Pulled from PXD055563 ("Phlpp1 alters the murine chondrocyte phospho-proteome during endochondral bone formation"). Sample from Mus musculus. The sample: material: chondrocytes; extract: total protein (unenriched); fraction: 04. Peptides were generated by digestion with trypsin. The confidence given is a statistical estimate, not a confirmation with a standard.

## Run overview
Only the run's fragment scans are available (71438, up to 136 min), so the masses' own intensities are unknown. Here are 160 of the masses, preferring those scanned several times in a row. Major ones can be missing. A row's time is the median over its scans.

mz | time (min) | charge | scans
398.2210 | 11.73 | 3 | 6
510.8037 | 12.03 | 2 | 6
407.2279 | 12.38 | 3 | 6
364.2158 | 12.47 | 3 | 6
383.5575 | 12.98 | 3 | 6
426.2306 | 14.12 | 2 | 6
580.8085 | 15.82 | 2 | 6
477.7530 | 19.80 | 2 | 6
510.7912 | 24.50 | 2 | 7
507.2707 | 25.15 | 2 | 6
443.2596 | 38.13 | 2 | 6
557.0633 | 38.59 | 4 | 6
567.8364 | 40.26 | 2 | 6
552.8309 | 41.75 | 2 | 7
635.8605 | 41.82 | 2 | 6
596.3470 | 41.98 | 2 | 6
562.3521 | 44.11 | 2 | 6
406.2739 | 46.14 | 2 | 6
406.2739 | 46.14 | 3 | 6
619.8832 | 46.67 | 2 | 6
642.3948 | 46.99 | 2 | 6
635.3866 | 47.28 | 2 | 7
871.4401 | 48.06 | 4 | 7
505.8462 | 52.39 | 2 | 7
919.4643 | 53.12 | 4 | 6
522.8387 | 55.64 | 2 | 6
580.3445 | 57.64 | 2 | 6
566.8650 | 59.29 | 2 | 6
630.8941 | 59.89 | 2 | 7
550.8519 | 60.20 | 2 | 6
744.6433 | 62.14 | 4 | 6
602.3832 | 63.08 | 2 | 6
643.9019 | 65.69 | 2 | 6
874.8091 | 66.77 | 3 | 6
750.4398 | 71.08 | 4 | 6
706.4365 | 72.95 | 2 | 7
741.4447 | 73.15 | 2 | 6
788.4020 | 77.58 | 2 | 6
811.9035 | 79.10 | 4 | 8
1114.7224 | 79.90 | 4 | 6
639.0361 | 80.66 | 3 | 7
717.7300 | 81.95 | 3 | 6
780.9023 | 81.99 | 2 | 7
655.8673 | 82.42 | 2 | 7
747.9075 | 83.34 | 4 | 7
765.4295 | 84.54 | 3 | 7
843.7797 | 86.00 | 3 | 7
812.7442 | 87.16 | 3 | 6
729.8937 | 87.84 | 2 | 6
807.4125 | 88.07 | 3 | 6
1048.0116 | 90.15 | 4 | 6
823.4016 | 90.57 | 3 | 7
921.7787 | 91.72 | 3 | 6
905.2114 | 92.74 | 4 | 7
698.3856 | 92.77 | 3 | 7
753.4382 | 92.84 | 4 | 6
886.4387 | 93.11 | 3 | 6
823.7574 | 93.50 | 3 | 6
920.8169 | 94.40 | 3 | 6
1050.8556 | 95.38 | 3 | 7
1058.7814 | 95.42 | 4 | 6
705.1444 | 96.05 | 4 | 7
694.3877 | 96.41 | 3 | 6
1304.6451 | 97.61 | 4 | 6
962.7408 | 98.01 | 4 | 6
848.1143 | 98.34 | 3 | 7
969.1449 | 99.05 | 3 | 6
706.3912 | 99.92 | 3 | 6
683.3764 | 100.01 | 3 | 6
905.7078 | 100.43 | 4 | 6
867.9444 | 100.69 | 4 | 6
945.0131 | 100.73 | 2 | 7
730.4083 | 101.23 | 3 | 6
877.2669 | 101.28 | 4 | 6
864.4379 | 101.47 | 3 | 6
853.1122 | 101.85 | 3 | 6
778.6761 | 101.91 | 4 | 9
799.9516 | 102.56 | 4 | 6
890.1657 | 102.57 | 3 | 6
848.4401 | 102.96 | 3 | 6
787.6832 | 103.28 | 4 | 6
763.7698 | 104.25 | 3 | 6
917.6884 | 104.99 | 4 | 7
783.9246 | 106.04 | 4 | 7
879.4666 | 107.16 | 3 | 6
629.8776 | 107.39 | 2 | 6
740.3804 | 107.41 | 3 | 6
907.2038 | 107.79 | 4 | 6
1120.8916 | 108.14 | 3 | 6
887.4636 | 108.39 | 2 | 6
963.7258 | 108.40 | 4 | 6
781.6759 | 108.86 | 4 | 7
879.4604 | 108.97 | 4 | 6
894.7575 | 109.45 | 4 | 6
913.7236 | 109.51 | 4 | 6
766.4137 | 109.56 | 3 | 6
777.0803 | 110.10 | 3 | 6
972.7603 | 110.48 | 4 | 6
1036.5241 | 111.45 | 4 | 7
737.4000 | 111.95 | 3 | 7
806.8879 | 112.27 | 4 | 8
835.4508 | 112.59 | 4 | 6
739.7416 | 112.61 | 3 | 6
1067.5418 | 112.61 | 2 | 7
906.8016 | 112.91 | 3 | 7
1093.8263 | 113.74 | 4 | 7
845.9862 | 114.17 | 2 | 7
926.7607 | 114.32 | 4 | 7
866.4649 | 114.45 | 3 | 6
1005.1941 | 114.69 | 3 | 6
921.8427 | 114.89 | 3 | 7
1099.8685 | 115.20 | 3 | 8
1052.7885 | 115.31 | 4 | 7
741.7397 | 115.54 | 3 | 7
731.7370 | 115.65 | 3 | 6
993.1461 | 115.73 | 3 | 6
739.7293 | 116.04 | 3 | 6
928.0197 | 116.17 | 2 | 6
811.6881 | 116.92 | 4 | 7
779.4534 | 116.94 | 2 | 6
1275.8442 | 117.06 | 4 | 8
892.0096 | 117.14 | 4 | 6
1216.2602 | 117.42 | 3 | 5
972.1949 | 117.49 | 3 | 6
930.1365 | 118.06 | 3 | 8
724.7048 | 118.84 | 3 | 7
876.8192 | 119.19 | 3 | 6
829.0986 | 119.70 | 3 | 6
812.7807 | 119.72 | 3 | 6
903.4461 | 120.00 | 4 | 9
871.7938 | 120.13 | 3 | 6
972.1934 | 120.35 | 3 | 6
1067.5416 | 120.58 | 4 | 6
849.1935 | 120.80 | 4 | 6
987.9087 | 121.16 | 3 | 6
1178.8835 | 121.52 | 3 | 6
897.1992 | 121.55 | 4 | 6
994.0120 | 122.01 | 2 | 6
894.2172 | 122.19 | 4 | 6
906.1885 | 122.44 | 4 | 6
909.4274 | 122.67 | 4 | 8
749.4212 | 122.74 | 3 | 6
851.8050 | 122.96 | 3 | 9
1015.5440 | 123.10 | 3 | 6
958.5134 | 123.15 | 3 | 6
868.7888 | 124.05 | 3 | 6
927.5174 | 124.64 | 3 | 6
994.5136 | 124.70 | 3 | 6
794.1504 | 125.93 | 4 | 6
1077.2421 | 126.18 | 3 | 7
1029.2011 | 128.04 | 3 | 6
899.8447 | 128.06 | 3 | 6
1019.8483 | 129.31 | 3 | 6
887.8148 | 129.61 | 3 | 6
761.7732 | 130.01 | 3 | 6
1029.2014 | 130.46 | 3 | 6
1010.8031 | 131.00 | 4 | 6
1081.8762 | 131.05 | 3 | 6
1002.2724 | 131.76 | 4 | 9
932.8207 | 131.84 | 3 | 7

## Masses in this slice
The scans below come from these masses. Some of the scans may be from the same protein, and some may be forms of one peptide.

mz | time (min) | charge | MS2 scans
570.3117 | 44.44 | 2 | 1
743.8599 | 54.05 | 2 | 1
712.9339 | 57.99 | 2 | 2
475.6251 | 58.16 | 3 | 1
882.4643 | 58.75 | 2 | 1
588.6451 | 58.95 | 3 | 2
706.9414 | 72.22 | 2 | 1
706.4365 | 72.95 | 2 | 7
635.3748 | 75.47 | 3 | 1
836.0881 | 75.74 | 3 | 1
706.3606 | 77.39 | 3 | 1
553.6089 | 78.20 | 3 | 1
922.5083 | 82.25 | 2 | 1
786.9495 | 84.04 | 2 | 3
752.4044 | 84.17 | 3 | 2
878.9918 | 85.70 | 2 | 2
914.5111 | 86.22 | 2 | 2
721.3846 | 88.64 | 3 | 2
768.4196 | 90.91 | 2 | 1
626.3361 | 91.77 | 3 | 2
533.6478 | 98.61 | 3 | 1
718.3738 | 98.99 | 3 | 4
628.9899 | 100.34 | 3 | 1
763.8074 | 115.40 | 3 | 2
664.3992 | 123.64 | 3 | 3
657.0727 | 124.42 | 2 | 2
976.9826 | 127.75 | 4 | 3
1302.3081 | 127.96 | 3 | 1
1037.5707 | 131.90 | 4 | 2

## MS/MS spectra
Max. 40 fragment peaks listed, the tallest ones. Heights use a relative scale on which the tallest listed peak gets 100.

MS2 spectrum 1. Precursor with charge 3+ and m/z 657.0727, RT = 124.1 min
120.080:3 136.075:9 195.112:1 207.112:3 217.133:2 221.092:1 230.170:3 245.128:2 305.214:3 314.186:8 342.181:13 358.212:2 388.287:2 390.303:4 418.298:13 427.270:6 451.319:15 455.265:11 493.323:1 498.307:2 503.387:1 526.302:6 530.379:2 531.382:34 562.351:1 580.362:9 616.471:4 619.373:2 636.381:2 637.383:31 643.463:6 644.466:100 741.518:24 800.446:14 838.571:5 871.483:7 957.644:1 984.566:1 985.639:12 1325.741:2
Rank 1: (+304.21)-IIIPPFLAYGEK(+304.21), almost certain
Protein: Peptidyl-prolyl cis-trans isomerase FKBP10 (Fkbp10, Q61576)
What each peak is:
120.080: immonium F
136.075: immonium Y
195.112: int. PP
217.133: int. PF-28
221.092: int. YG
245.128: int. PF
305.214: tag ion
342.181: int. PPF
358.212: int. PFL
390.303: a1
418.298: b1
451.319: y1
455.265: int. IPPF
503.387: a2
526.302: int. PPFLA
531.382: b2
562.351: y2-18
580.362: y2
616.471: a3
619.373: y3-18
637.383: y3
644.466: b3
741.518: b4
800.446: y4
838.571: b5
871.483: y5
957.644: a6
984.566: y6
985.639: b6
1325.741: y9

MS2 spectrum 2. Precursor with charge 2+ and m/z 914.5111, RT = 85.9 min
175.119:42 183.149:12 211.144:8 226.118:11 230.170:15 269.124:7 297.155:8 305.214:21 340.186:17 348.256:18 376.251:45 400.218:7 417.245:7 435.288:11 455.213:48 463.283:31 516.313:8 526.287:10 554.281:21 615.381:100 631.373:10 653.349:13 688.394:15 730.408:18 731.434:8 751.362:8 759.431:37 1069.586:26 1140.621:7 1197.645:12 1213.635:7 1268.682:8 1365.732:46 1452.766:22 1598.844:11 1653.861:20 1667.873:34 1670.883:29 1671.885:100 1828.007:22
Rank 1: (+304.21)-ASPAGAPLEDVVIER, almost certain
Protein: Peptidyl-prolyl cis-trans isomerase FKBP10 (Fkbp10, Q61576)
What each peak is:
175.119: y1
183.149: int. PL-28
211.144: int. PL
226.118: int. PAG
297.155: int. PAGA
305.214: tag ion
340.186: int. PLE
348.256: a1
376.251: b1
400.218: y3-17
417.245: y3
435.288: a2
455.213: int. PLED
463.283: b2
516.313: y4
526.287: y9-18^2
554.281: int. PLEDV
615.381: y5
631.373: b4
653.349: int. PLEDVV
688.394: b5
730.408: y6
731.434: a6
759.431: b6
1069.586: y9
1140.621: y10
1197.645: y11
1213.635: b10
1268.682: y12
1365.732: y13
1452.766: y14
1828.007: precursor

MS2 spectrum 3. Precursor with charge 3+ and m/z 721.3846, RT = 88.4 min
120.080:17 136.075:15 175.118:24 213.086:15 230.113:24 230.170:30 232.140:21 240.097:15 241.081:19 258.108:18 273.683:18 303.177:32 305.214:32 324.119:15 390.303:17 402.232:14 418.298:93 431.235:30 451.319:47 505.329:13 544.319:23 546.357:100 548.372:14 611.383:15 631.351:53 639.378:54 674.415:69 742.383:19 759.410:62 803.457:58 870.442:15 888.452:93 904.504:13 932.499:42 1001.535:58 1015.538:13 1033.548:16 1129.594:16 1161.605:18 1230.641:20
Rank 1: (+304.21)-LQQEETQLEQSIQAGR, almost certain
Protein: Epidermal growth factor receptor substrate 15-like 1 (Eps15l1, Q60902)
What each peak is:
175.118: y1
230.113: int. TQ
232.140: y2
240.097: int. QE-18
258.108: int. QE
303.177: y3
305.214: tag ion
390.303: a1
418.298: b1
431.235: y4
544.319: y5
546.357: b2
631.351: y6
674.415: b3
742.383: y7-17
759.410: y7
803.457: b4
870.442: y8-18
888.452: y8
904.504: a5
932.499: b5
1001.535: y9
1015.538: b6-18
1033.548: b6
1129.594: y10
1161.605: b7
1230.641: y11

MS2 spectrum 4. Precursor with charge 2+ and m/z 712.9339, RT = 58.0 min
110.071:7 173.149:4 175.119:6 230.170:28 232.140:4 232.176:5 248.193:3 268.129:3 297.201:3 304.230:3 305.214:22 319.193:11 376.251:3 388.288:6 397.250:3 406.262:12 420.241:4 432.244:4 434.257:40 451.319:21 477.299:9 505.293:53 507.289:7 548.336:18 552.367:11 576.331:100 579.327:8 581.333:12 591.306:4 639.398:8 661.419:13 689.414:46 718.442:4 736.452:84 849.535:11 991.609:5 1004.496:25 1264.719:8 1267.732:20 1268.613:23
Rank 1: (+304.21)-EAALPSTK(+304.21), almost certain
Protein: Pre-mRNA 3'-end-processing factor FIP1 (Fip1l1, Q9D824)
What each peak is:
305.214: tag ion
406.262: a1
434.257: b1
451.319: y1
477.299: a2
505.293: b2
548.336: a3
552.367: y2
576.331: b3
639.398: y3
661.419: a4
689.414: b4
718.442: y4-18
736.452: y4
849.535: y5
991.609: y7

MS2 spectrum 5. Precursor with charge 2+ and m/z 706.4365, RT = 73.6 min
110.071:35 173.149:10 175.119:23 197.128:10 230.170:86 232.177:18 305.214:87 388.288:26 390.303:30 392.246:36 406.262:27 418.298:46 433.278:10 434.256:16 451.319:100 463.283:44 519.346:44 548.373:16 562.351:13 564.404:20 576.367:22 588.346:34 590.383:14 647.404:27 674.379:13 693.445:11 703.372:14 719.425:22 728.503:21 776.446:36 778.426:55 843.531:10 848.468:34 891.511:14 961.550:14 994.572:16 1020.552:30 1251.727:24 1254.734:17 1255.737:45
Rank 1: (+304.21)-ITAEELK(+304.21), about even; (+304.21)-LTAEELK(+304.21), about even; (+304.21)-ITAEEIK(+304.21), less likely
Leucine and isoleucine cannot be told apart here.
Protein: Peptidyl-prolyl cis-trans isomerase FKBP10 (Fkbp10, Q61576) (or a close relative)
What each peak is for the first candidate:
305.214: tag ion
390.303: a1
418.298: b1
451.319: y1
519.346: b2
564.404: y2
590.383: b3
693.445: y3
719.425: b4
848.468: b5
961.550: b6
994.572: y6

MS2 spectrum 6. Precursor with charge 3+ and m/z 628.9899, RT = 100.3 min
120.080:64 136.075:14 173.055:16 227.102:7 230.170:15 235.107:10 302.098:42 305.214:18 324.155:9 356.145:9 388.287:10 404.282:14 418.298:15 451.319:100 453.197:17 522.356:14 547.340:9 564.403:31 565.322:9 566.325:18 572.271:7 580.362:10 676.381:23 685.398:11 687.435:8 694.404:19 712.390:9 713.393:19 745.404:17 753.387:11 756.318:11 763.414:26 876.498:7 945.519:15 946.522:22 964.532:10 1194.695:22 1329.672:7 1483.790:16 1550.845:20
Rank 1: DGEVPPEEFSSFIK(+304.21), more likely than not
Protein: Peptidyl-prolyl cis-trans isomerase FKBP10 (Fkbp10, Q61576), if the peptide is right
What each peak is:
120.080: immonium F
173.055: b2
302.098: b3
305.214: tag ion
324.155: int. PPE
356.145: int. PEE
451.319: y1
453.197: int. PPEE
564.403: y2

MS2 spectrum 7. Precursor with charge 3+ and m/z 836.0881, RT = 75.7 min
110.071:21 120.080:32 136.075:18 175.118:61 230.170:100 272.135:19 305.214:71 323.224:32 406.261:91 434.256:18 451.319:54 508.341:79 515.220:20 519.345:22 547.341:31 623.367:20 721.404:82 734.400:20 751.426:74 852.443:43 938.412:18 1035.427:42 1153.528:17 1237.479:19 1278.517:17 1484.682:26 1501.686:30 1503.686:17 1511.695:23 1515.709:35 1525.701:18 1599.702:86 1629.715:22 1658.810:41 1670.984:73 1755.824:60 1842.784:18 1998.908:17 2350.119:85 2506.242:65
Rank 1: (+304.21)-TISDMFQNQDRN(+0.98)QDGK(+304.21), highly likely
Protein: Peptidyl-prolyl cis-trans isomerase FKBP10 (Fkbp10, Q61576)
What each peak is:
120.080: immonium F
305.214: tag ion
406.261: b1
451.319: y1
508.341: y2
515.220: int. QDRN(+0.98)
519.345: b2
623.367: y3
721.404: b4
734.400: y4-17
751.426: y4
852.443: b5
1755.824: b12
1998.908: b14
2506.242: precursor

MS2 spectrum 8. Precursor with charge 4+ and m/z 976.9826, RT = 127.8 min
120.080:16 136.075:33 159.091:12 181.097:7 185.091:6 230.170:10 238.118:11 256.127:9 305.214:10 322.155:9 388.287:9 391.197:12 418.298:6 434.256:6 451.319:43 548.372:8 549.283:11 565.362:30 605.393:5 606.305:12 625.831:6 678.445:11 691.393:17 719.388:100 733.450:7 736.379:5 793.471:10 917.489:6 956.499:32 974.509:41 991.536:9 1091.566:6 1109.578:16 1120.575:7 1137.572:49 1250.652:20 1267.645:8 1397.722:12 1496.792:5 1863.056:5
Rank 1: (+304.21)-EDGLPTGYLFVWYQDPSTSLFEDM(+15.99)DLNK(+304.21), almost certain
Protein: Peptidyl-prolyl cis-trans isomerase FKBP10 (Fkbp10, Q61576)
What each peak is:
120.080: immonium F
136.075: immonium Y
159.091: immonium W
185.091: int. PS
238.118: int. PTG-18
256.127: int. PTG
305.214: tag ion
434.256: b1
451.319: y1
549.283: b2
565.362: y2
606.305: b3
678.445: y3
691.393: a4
719.388: b4
793.471: y4
917.489: b6
956.499: b7-18
974.509: b7
991.536: y6-64
1109.578: a8
1120.575: y7-64
1137.572: b8
1250.652: b9
1267.645: y8-64
1397.722: b10
1496.792: b11

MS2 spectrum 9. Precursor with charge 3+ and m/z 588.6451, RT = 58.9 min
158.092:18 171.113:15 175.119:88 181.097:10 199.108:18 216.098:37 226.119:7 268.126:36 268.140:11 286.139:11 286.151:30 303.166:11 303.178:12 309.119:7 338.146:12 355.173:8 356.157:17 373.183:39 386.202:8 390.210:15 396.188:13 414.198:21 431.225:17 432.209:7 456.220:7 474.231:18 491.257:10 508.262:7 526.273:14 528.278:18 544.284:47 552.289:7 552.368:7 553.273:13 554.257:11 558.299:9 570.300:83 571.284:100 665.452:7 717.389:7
Rank 1: (+304.21)-ANENSNIQVLSDR, about even
Protein: Pre-mRNA 3'-end-processing factor FIP1 (Fip1l1, Q9D824), if the peptide is right
What each peak is:
158.092: y1-17
175.119: y1
717.389: y6

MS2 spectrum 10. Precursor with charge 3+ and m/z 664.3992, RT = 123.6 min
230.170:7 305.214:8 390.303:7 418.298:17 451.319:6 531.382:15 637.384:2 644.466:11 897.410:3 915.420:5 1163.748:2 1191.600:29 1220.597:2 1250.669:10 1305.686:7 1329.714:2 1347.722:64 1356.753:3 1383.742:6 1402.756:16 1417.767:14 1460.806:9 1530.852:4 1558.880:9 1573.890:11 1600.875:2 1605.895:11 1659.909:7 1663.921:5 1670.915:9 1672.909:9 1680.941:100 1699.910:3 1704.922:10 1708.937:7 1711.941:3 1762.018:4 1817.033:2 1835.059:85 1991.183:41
Rank 1: (+304.21)-IIIPPFLAYGEK(+304.21) and a sodium ion in place of a proton (+21.982 Da), position not fixed by the fragments, about even; (+304.21)-LLLEK(+304.21)GYLYDR, less likely
More than one peptide fits the precursor and some of the fragments.
Protein: Peptidyl-prolyl cis-trans isomerase FKBP10 (Fkbp10, Q61576), if the peptide is right
What each peak is for the first candidate:
305.214: tag ion
390.303: a1
418.298: b1
451.319: y1
531.382: b2
644.466: b3
1250.669: y8
1329.714: y9-18
1347.722: y9
1460.806: y10
1573.890: y11
1991.183: precursor

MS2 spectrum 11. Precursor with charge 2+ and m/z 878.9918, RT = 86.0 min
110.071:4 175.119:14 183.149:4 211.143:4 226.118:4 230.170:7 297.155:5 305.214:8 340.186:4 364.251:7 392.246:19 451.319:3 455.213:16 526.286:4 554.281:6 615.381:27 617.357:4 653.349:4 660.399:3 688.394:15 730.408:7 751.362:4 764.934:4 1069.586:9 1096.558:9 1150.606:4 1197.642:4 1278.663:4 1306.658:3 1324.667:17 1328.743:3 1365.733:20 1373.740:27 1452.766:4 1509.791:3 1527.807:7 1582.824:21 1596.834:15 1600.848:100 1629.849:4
Relative to scan 2, this peptide measures about 71.04 Da lighter. Recurring here: scan 2's y1, y5, y6, y9, y11 and y13. Moved by the same mass: scan 2's b2 to 392.246 (b1 here), b5 to 617.357 (b4 here), b6 to 688.394 (b5 here).
Rank 1: (+304.21)-SPAGAPLEDVVIER, almost certain
Protein: Peptidyl-prolyl cis-trans isomerase FKBP10 (Fkbp10, Q61576)
What each peak is:
175.119: y1
226.118: int. PAG
297.155: int. PAGA
305.214: tag ion
340.186: int. PLE
364.251: a1
392.246: b1
455.213: int. PLED
526.286: y9-18^2
554.281: int. PLEDV
615.381: y5
617.357: b4
653.349: int. PLEDVV
660.399: a5
688.394: b5
730.408: y6
1069.586: y9
1197.642: y11
1365.733: y13

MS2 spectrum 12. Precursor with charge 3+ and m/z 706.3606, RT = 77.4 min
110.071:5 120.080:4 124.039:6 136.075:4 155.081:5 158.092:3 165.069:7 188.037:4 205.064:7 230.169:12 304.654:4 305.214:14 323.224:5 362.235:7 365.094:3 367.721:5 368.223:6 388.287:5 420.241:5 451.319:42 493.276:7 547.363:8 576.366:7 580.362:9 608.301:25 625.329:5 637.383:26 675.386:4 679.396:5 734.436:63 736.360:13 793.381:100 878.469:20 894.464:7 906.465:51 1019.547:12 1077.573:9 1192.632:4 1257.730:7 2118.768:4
Rank 1: (+304.21)-GMDQGLLGM(+15.99)C(+57.02)PGEK(+304.21), almost certain
Protein: Peptidyl-prolyl cis-trans isomerase FKBP10 (Fkbp10, Q61576)
What each peak is:
155.081: int. PG
205.064: int. GM(+15.99)
305.214: tag ion
362.235: b1
365.094: int. GM(+15.99)C(+57.02)
367.721: y4^2
451.319: y1
493.276: b2
580.362: y2
608.301: b3
637.383: y3
734.436: y4
736.360: b4
793.381: b5
878.469: a6
894.464: y5
906.465: b6
1019.547: b7

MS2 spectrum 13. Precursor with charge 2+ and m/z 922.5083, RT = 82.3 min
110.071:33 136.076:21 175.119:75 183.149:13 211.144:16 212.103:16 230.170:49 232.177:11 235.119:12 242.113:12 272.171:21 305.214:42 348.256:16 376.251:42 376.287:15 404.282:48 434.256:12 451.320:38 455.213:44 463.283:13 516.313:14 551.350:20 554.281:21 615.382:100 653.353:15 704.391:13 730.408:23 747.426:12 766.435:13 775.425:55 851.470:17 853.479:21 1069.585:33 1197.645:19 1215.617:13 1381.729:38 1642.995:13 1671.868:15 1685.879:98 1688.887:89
Compared with scan 2, the neutral mass is about 15.99 Da heavier. Shared peaks include scan 2's b1, b2, y1, y4, y5, y6, y9 and y11. Moved by the same mass: scan 2's b5 to 704.391, b6 to 775.425, y13 to 1381.729.
Rank 1: (+304.21)-ASP(+15.99)AGAPLEDVVIER, more likely than not
Protein: Peptidyl-prolyl cis-trans isomerase FKBP10 (Fkbp10, Q61576), if the peptide is right
What each peak is:
175.119: y1
242.113: int. P(+15.99)AG
305.214: tag ion
348.256: a1
376.251: b1
455.213: int. PLED
463.283: b2
516.313: y4
554.281: int. PLEDV
615.382: y5
653.353: int. PLEDVV
704.391: b5
730.408: y6
747.426: a6
775.425: b6
1069.585: y9
1197.645: y11
1381.729: y13

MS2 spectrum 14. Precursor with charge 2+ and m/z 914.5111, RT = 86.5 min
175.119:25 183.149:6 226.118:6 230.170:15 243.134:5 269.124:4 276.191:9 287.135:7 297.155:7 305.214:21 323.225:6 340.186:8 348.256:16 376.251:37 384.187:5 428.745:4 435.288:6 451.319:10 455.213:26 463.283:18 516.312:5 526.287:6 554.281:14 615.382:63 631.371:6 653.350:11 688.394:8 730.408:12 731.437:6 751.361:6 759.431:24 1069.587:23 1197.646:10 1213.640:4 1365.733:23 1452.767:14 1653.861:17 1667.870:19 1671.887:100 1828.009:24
Same precursor as scan 2. The peaks in common include that scan's y1, y4, y5, y6, y9, y11, y13 and y14.
Rank 1: (+304.21)-ASPAGAPLEDVVIER, almost certain
Protein: Peptidyl-prolyl cis-trans isomerase FKBP10 (Fkbp10, Q61576)
What each peak is:
175.119: y1
226.118: int. PAG
243.134: int. LE
287.135: y2-17
297.155: int. PAGA
305.214: tag ion
340.186: int. PLE
348.256: a1
376.251: b1
435.288: a2
455.213: int. PLED
463.283: b2
516.312: y4
526.287: y9-18^2
554.281: int. PLEDV
615.382: y5
631.371: b4
653.350: int. PLEDVV
688.394: b5
730.408: y6
731.437: a6
759.431: b6
1069.587: y9
1197.646: y11
1213.640: b10
1365.733: y13
1452.767: y14
1828.009: precursor

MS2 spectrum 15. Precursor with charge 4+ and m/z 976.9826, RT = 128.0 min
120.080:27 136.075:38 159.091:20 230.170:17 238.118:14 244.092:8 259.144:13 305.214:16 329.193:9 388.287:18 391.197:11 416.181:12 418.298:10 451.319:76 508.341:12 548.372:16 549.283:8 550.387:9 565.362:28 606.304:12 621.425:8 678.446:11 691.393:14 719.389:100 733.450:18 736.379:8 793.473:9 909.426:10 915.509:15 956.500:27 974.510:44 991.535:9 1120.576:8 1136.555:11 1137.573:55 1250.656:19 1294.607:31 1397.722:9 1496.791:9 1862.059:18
Same precursor as scan 8 and at about the same time. Recurring here: that scan's b8, b9, b10, b11, y1, y2, y3 and y4.
Rank 1: (+304.21)-EDGLPTGYLFVWYQDPSTSLFEDM(+15.99)DLNK(+304.21), highly likely
Protein: Peptidyl-prolyl cis-trans isomerase FKBP10 (Fkbp10, Q61576)
What each peak is:
120.080: immonium F
136.075: immonium Y
159.091: immonium W
244.092: int. QD
305.214: tag ion
451.319: y1
549.283: b2
565.362: y2
606.304: b3
678.446: y3
691.393: a4
719.389: b4
793.473: y4
956.500: b7-18
974.510: b7
991.535: y6-64
1120.576: y7-64
1137.573: b8
1250.656: b9
1397.722: b10
1496.791: b11

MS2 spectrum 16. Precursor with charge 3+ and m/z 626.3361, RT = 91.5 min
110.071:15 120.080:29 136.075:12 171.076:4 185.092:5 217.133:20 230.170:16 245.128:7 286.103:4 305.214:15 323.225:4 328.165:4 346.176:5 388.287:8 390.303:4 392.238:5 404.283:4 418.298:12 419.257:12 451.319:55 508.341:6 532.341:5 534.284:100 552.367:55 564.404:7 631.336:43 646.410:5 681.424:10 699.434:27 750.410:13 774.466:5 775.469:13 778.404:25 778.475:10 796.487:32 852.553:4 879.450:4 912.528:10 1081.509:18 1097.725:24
Rank 1: (+304.21)-NDPFTSDPFTK(+304.21), almost certain
Protein: Epidermal growth factor receptor substrate 15-like 1 (Eps15l1, Q60902)
What each peak is:
120.080: immonium F
217.133: int. PF-28
245.128: int. PF
305.214: tag ion
328.165: int. PFT-18
346.176: int. PFT
419.257: b1
451.319: y1
534.284: b2
552.367: y2
631.336: b3
681.424: y3-18
699.434: y3
750.410: a4
778.404: b4
778.475: y4-18
796.487: y4
879.450: b5
1081.509: b7

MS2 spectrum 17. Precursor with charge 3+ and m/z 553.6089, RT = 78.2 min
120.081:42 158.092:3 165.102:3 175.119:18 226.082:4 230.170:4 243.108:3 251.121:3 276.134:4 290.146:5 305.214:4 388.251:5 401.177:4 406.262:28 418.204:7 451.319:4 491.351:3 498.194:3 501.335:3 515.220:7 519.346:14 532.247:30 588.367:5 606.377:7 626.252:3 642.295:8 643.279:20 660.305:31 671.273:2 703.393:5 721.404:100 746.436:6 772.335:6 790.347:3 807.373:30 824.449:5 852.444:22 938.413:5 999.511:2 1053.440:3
Relative to scan 7, the neutral mass is about 847.44 Da lighter. Recurring here: scan 7's b1, b2, b4 and b5.
Rank 1: (+304.21)-TISDMFQNQDR, almost certain
Protein: Peptidyl-prolyl cis-trans isomerase FKBP10 (Fkbp10, Q61576)
What each peak is:
120.081: immonium F
158.092: y1-17
175.119: y1
243.108: int. QN
276.134: int. FQ
290.146: y2
305.214: tag ion
401.177: y3-17
406.262: b1
418.204: y3
491.351: a2
501.335: b2-18
515.220: y4-17
519.346: b2
532.247: y4
588.367: b3-18
606.377: b3
642.295: y5-18
643.279: y5-17
660.305: y5
703.393: b4-18
721.404: b4
790.347: y6-17
807.373: y6
824.449: a5
852.444: b5
938.413: y7
999.511: b6
1053.440: y8

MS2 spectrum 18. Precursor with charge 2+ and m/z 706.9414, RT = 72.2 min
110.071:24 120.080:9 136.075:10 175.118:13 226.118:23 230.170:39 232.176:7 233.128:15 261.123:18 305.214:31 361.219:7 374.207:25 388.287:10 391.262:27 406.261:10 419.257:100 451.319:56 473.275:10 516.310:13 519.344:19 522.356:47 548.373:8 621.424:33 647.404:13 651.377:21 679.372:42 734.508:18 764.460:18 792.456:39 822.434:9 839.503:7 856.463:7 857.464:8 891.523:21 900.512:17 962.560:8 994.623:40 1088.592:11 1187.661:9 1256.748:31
Rank 1: (+304.21)-NPYLVAK(+304.21), almost certain
Protein: Ubiquitin conjugation factor E4 B (Ube4b, Q9ES00)
What each peak is:
136.075: immonium Y
233.128: int. PY-28
261.123: int. PY
305.214: tag ion
374.207: int. PYL
391.262: a1
419.257: b1
451.319: y1
473.275: int. PYLV
516.310: b2
522.356: y2
621.424: y3
651.377: a3
679.372: b3
734.508: y4
764.460: a4
792.456: b4
891.523: b5
962.560: b6
994.623: y6

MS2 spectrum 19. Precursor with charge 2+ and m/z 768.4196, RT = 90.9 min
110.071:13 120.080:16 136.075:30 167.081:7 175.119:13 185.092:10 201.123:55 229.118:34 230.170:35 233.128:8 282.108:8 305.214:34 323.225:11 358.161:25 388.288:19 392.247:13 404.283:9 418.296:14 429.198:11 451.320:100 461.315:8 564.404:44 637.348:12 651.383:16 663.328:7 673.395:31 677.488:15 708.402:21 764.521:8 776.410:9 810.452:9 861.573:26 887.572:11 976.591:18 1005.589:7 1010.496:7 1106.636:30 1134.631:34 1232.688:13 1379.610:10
Rank 1: DIEAMDPSILK(+304.21), almost certain
Protein: Vesicle-fusing ATPase (Nsf, P46460)
What each peak is:
167.081: int. PS-18
185.092: int. PS
201.123: a2
229.118: b2
305.214: tag ion
358.161: b3
429.198: b4
451.320: y1
564.404: y2
677.488: y3
764.521: y4
861.573: y5
976.591: y6

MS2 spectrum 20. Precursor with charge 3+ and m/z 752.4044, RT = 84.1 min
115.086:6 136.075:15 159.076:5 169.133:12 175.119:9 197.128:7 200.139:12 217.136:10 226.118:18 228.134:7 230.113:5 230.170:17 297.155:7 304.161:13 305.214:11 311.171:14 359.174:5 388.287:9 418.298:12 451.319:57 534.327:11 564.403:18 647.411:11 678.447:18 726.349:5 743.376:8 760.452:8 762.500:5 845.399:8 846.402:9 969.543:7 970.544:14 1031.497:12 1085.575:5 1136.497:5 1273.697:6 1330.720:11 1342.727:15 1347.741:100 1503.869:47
Rank 1: TGAPQYGSYGTAPVNLNIK(+304.21), highly likely
Protein: Pre-mRNA 3'-end-processing factor FIP1 (Fip1l1, Q9D824)
What each peak is:
136.075: immonium Y
159.076: b2
226.118: int. GAP
230.113: b3
297.155: int. APQ
305.214: tag ion
311.171: int. PVN
451.319: y1
564.403: y2
678.447: y3
1136.497: b12-18

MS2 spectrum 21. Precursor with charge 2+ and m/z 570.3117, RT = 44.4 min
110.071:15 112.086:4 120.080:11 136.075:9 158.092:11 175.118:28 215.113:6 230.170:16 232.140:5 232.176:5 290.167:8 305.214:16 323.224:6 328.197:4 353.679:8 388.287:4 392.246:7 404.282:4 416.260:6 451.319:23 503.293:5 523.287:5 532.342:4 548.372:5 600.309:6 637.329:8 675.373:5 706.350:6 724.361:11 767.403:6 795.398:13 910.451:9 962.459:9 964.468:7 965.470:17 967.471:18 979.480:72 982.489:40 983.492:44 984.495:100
Rank 1: (+304.21)-SMNSALGR, almost certain
Protein: Aminoacyl tRNA synthase complex-interacting multifunctional protein 2 (Aimp2, Q8R010)
What each peak is:
112.086: immonium R-17
158.092: y1-17
175.118: y1
215.113: y2-17
232.140: y2
305.214: tag ion
328.197: y3-17
392.246: b1
416.260: y4
503.293: y5
523.287: b2
600.309: y6-17
637.329: b3
706.350: b4-18
724.361: b4
767.403: a5
795.398: b5

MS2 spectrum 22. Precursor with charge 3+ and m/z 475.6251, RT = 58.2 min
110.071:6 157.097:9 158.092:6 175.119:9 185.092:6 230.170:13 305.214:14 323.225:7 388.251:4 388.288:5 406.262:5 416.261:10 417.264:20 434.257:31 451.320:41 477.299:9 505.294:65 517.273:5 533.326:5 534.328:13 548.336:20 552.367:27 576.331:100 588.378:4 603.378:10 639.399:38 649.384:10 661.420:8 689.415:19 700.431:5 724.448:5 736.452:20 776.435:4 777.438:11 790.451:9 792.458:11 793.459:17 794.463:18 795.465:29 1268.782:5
The same neutral mass as scan 4, at another charge and at about the same time. The peaks in common include scan 4's b1, b2, b3, b4, y1, y2, y3 and y4.
Rank 1: (+304.21)-EAALPSTK(+304.21), almost certain
Protein: Pre-mRNA 3'-end-processing factor FIP1 (Fip1l1, Q9D824)
What each peak is:
157.097: int. PS-28
185.092: int. PS
305.214: tag ion
406.262: a1
434.257: b1
451.320: y1
477.299: a2
505.294: b2
548.336: a3
552.367: y2
576.331: b3
639.399: y3
661.420: a4
689.415: b4
736.452: y4

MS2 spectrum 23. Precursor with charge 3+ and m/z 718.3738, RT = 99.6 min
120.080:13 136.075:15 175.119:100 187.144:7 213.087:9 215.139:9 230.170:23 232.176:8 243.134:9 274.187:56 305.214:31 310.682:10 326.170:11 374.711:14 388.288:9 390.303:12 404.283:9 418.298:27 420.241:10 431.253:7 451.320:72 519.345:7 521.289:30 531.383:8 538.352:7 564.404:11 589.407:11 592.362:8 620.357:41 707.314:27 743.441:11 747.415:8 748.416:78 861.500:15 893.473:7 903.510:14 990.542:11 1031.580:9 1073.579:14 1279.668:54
Rank 1: (+304.21)-DTVQLETLELPQGC(+47.98)VR, highly likely
Protein: Peptidyl-prolyl cis-trans isomerase FKBP10 (Fkbp10, Q61576)
What each peak is:
175.119: y1
187.144: int. TL-28
215.139: int. TL
243.134: int. LE
274.187: y2
305.214: tag ion
420.241: b1
521.289: b2
592.362: a3
620.357: b3
707.314: y6
748.416: b4
861.500: b5
990.542: b6
1073.579: b7-18

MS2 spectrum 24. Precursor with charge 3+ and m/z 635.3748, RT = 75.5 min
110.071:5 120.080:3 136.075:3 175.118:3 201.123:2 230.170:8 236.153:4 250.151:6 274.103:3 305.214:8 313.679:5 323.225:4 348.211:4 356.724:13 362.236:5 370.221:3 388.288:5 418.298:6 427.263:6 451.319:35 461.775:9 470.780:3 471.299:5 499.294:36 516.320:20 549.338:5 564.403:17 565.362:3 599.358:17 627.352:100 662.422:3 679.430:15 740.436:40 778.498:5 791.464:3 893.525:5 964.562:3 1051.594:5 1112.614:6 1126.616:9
Rank 1: (+304.21)-GHQLLSADVDIK(+304.21), almost certain
Protein: Vesicle-fusing ATPase (Nsf, P46460)
What each peak is:
110.071: immonium H
201.123: int. LS
250.151: b2^2
274.103: int. SAD
305.214: tag ion
362.236: b1
427.263: b5^2
451.319: y1
461.775: b6-18^2
470.780: b6^2
471.299: a2
499.294: b2
564.403: y2
599.358: a3
627.352: b3
679.430: y3
740.436: b4
778.498: y4
893.525: y5
964.562: y6
1051.594: y7
1126.616: b8

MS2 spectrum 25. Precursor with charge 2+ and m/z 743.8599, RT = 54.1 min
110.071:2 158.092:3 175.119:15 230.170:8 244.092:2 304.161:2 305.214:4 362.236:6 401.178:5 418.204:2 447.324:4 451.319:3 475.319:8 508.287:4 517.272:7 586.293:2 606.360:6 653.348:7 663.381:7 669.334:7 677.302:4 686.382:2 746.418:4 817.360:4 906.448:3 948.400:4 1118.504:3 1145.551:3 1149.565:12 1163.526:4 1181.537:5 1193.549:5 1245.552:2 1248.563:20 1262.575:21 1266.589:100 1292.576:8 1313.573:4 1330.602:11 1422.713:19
Rank 1: (+304.21)-GLMGM(+15.99)C(+57.02)VNER, almost certain
Protein: Peptidyl-prolyl cis-trans isomerase FKBP10 (Fkbp10, Q61576)
What each peak is:
158.092: y1-17
175.119: y1
304.161: y2
305.214: tag ion
362.236: b1
401.178: y3-17
418.204: y3
447.324: a2
475.319: b2
517.272: y4
606.360: b3
663.381: b4
677.302: y5
746.418: b5-64
817.360: y7-64
906.448: b6-64
948.400: y8-64

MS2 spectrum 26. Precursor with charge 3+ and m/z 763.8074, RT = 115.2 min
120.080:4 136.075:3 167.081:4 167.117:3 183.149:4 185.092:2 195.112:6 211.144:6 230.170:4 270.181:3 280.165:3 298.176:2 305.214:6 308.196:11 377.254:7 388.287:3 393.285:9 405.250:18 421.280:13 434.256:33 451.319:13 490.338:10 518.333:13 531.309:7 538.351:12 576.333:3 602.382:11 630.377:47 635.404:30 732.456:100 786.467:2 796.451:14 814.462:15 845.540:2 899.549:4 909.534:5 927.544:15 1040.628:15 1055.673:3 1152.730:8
Rank 1: (+304.21)-EPVPSILPPPLIPPSK(+304.21), almost certain
Protein: Epidermal growth factor receptor substrate 15-like 1 (Eps15l1, Q60902)
What each peak is:
167.081: int. PS-18
167.117: int. PP-28
183.149: int. LP-28
185.092: int. PS
195.112: int. PP
211.144: int. LP
280.165: int. PSI-18
298.176: int. PSI
305.214: tag ion
308.196: int. LPP
405.250: int. LPPP
421.280: int. ILPP
434.256: b1
451.319: y1
518.333: int. PPPLI
531.309: b2
538.351: y2
602.382: a3
630.377: b3
635.404: y3
732.456: y4
786.467: a5
796.451: b5-18
814.462: b5
845.540: y5
899.549: a6
909.534: b6-18
927.544: b6
1040.628: b7
1055.673: y7
1152.730: y8

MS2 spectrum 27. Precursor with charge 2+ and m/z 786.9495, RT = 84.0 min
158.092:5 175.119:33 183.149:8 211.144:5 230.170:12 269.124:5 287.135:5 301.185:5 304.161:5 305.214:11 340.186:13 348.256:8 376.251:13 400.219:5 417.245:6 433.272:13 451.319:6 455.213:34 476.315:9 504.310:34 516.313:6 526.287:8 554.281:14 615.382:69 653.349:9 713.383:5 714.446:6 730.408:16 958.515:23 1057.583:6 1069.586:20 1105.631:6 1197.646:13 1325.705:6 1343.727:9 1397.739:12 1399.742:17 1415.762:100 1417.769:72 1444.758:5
Compared with scan 11, the neutral mass is about 184.08 Da lighter. Recurring here: that scan's y1, y5, y6, y9 and y11. Shifted by that mass: that scan's b4 to 433.272 (b2 here), b5 to 504.310 (b3 here).
Rank 1: (+304.21)-AGAPLEDVVIER, almost certain
Protein: Peptidyl-prolyl cis-trans isomerase FKBP10 (Fkbp10, Q61576)
What each peak is:
158.092: y1-17
175.119: y1
183.149: int. PL-28
211.144: int. PL
287.135: y2-17
304.161: y2
305.214: tag ion
340.186: int. PLE
348.256: a1
376.251: b1
400.219: y3-17
417.245: y3
433.272: b2
455.213: int. PLED
476.315: a3
504.310: b3
516.313: y4
526.287: y9-18^2
554.281: int. PLEDV
615.382: y5
653.349: int. PLEDVV
713.383: y6-17
714.446: b5
730.408: y6
958.515: b7
1057.583: b8
1069.586: y9
1197.646: y11

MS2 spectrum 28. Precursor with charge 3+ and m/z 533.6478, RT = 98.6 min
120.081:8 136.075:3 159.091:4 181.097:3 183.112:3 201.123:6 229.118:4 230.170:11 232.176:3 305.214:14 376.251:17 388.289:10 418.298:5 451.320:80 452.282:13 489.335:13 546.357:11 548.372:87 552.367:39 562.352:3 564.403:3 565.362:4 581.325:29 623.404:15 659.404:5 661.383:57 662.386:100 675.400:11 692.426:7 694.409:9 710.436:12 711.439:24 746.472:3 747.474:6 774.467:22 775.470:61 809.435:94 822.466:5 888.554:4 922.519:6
Rank 1: (+304.21)-FELDIEPK(+304.21), highly likely
Protein: Membralin (Tmem259, Q8CIV2)
What each peak is:
120.081: immonium F
201.123: int. LD-28
229.118: int. LD
305.214: tag ion
451.320: y1
452.282: b1
548.372: y2
581.325: b2
659.404: y3-18
694.409: b3
809.435: b4
922.519: b5
Likely interfering peptide: (+304.21)-ALGDLISATK(+304.21) (3+, m/z 533.00): b2 489.335, b3 546.357, y2 552.367, y3 623.404, b4 661.383, y4 710.436, b5 774.467

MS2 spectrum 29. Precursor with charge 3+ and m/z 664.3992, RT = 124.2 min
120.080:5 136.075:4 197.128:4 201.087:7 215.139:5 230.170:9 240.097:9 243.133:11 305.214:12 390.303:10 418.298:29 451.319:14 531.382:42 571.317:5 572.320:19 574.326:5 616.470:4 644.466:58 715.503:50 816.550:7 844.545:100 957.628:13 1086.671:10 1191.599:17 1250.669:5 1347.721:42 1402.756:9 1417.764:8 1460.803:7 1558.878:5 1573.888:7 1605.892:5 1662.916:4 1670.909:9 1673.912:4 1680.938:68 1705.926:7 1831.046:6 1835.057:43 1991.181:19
Rank 1: (+304.21)-IIIPPFLAYGEK(+304.21) with a sodium ion in place of a proton (+21.982 Da) (unlocalised), about even
Protein: Peptidyl-prolyl cis-trans isomerase FKBP10 (Fkbp10, Q61576), if the peptide is right
What each peak is:
120.080: immonium F
136.075: immonium Y
305.214: tag ion
390.303: a1
418.298: b1
451.319: y1
531.382: b2
616.470: a3
644.466: b3
1250.669: y8
1347.721: y9
1460.803: y10
1573.888: y11
1991.181: precursor

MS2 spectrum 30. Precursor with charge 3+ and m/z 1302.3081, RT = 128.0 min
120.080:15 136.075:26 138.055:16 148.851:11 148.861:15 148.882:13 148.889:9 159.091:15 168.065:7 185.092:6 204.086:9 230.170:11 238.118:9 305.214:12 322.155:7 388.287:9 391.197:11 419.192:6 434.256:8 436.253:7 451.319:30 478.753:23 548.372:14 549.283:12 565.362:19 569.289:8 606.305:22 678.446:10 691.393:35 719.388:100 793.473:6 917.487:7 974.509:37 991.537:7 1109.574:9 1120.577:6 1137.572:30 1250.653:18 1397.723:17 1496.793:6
Same neutral mass as scan 8, in a different charge state and at about the same time. The peaks in common include scan 8's b8, b9, b10, b11, y1, y2, y3 and y4.
Rank 1: (+304.21)-EDGLPTGYLFVWYQDPSTSLFEDM(+15.99)DLNK(+304.21), almost certain
Protein: Peptidyl-prolyl cis-trans isomerase FKBP10 (Fkbp10, Q61576)
What each peak is:
120.080: immonium F
136.075: immonium Y
159.091: immonium W
185.092: int. PS
305.214: tag ion
419.192: int. PTGY
434.256: b1
451.319: y1
549.283: b2
565.362: y2
606.305: b3
678.446: y3
691.393: a4
719.388: b4
793.473: y4
917.487: b6
974.509: b7
991.537: y6-64
1109.574: a8
1120.577: y7-64
1137.572: b8
1250.653: b9
1397.723: b10
1496.793: b11

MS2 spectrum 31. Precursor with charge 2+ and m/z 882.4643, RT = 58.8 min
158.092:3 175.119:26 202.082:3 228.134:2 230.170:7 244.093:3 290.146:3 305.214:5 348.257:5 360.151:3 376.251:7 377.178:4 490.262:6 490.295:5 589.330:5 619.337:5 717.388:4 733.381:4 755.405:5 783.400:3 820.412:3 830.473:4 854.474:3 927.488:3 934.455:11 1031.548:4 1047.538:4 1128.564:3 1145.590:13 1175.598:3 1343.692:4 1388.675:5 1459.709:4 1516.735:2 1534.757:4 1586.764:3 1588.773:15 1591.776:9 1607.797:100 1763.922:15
Rank 1: (+304.21)-ANENSNIQVLSDR, almost certain
Protein: Pre-mRNA 3'-end-processing factor FIP1 (Fip1l1, Q9D824)
What each peak is:
158.092: y1-17
175.119: y1
202.082: int. NS
228.134: int. NI
244.093: int. NE
290.146: y2
305.214: tag ion
348.257: a1
360.151: y3-17
376.251: b1
377.178: y3
490.262: y4
490.295: b2
589.330: y5
619.337: b3
717.388: y6
733.381: b4
820.412: b5
830.473: y7
927.488: y8-17
934.455: b6
1031.548: y9
1047.538: b7
1128.564: y10-17
1145.590: y10
1175.598: b8
1388.675: y12
1763.922: precursor

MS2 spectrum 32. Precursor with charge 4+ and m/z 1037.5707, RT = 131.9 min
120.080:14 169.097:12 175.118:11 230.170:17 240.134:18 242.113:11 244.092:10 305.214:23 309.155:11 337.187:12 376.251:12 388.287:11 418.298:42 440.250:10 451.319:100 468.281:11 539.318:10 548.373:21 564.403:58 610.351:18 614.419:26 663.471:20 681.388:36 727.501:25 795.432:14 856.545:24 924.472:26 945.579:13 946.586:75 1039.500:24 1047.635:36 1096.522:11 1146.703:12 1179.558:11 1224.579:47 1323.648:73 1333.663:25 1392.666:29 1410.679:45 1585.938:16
Rank 1: (+304.21)-ASFANEDGQVSPGSLLLAGAIAGMPAASLVTPADVIK(+304.21), highly likely
Protein: Electrogenic aspartate/glutamate antiporter SLC25A13, mitochondrial (Slc25a13, Q9QXX4)
What each peak is:
120.080: immonium F
169.097: int. PA
240.134: int. PAA
242.113: int. SPG
244.092: int. NE
305.214: tag ion
376.251: b1
440.250: int. PAASL
451.319: y1
468.281: int. PGSLL
539.318: int. PAASLV
564.403: y2
610.351: b3
663.471: y3
681.388: b4
795.432: b5
924.472: b6
946.586: y6
1039.500: b7
1047.635: y7
1096.522: b8
1146.703: y8
1224.579: b9
1323.648: b10
1392.666: b11-18
1410.679: b11
1585.938: y13

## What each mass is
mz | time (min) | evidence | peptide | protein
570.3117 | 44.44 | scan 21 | (+304.21)-SMNSALGR | Aimp2
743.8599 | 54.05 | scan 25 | (+304.21)-GLMGM(+15.99)C(+57.02)VNER | Fkbp10
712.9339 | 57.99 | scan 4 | (+304.21)-EAALPSTK(+304.21) | Fip1l1
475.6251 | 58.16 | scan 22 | (+304.21)-EAALPSTK(+304.21) | Fip1l1
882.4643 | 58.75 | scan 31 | (+304.21)-ANENSNIQVLSDR | Fip1l1
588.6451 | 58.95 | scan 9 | (+304.21)-ANENSNIQVLSDR (uncertain) | Fip1l1, if the peptide is right
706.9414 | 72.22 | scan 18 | (+304.21)-NPYLVAK(+304.21) | Ube4b
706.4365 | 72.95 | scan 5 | (+304.21)-ITAEELK(+304.21) (I or L uncertain) | Fkbp10 (or a close relative)
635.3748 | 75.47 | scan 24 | (+304.21)-GHQLLSADVDIK(+304.21) | Nsf
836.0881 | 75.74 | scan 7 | (+304.21)-TISDMFQNQDRN(+0.98)QDGK(+304.21) | Fkbp10
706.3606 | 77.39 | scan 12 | (+304.21)-GMDQGLLGM(+15.99)C(+57.02)PGEK(+304.21) | Fkbp10
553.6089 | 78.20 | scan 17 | (+304.21)-TISDMFQNQDR | Fkbp10
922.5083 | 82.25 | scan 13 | (+304.21)-ASP(+15.99)AGAPLEDVVIER (uncertain) | Fkbp10, if the peptide is right
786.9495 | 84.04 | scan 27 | (+304.21)-AGAPLEDVVIER | Fkbp10
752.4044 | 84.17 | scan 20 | TGAPQYGSYGTAPVNLNIK(+304.21) | Fip1l1
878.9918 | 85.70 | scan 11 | (+304.21)-SPAGAPLEDVVIER | Fkbp10
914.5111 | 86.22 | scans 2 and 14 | (+304.21)-ASPAGAPLEDVVIER | Fkbp10
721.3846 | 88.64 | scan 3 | (+304.21)-LQQEETQLEQSIQAGR | Eps15l1
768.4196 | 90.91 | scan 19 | DIEAMDPSILK(+304.21) | Nsf
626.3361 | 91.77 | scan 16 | (+304.21)-NDPFTSDPFTK(+304.21) | Eps15l1
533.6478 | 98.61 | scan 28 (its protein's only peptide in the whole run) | (+304.21)-FELDIEPK(+304.21) | Tmem259 (rests on one peptide)
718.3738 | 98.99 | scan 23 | (+304.21)-DTVQLETLELPQGC(+47.98)VR | Fkbp10
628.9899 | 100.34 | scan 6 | DGEVPPEEFSSFIK(+304.21) (uncertain) | Fkbp10, if the peptide is right
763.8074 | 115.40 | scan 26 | (+304.21)-EPVPSILPPPLIPPSK(+304.21) | Eps15l1
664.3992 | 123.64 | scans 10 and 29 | (+304.21)-IIIPPFLAYGEK(+304.21) with a sodium ion in place of a proton (+21.982 Da); the site is not settled (only a guess) | Fkbp10, if the peptide is right
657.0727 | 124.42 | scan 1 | (+304.21)-IIIPPFLAYGEK(+304.21) | Fkbp10
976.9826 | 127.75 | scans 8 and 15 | (+304.21)-EDGLPTGYLFVWYQDPSTSLFEDM(+15.99)DLNK(+304.21) | Fkbp10
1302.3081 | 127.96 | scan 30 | (+304.21)-EDGLPTGYLFVWYQDPSTSLFEDM(+15.99)DLNK(+304.21) | Fkbp10
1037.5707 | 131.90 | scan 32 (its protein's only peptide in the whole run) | (+304.21)-ASFANEDGQVSPGSLLLAGAIAGMPAASLVTPADVIK(+304.21) | Slc25a13 (rests on one peptide)

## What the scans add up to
- Scans 1, 2, 5, 7, 8, 11, 12, 14, 15, 17, 23, 25, 27 and 30: 11 peptides of Peptidyl-prolyl cis-trans isomerase FKBP10 (Fkbp10, Q61576). These scans cover residues 33-47, 104-113, 212-225, 228-239, 265-280, 485-512 and 545-567 of its 581 residues. 1 of the peptides could also come from a close relative. Scans 6, 10, 13 and 29 may belong here too.
- Scans 3, 16 and 26: 3 peptides of Epidermal growth factor receptor substrate 15-like 1 (Eps15l1, Q60902). These scans cover residues 198-213, 506-521 and 682-692 of its 907 residues.
- Scans 4, 20, 22 and 31: 3 peptides of Pre-mRNA 3'-end-processing factor FIP1 (Fip1l1, Q9D824). These scans cover residues 104-122, 223-230 and 308-320 of its 581 residues. Scan 9 may belong here too.
- Scans 19 and 24: 2 peptides of Vesicle-fusing ATPase (Nsf, P46460). These scans cover residues 151-161 and 416-427 of its 744 residues.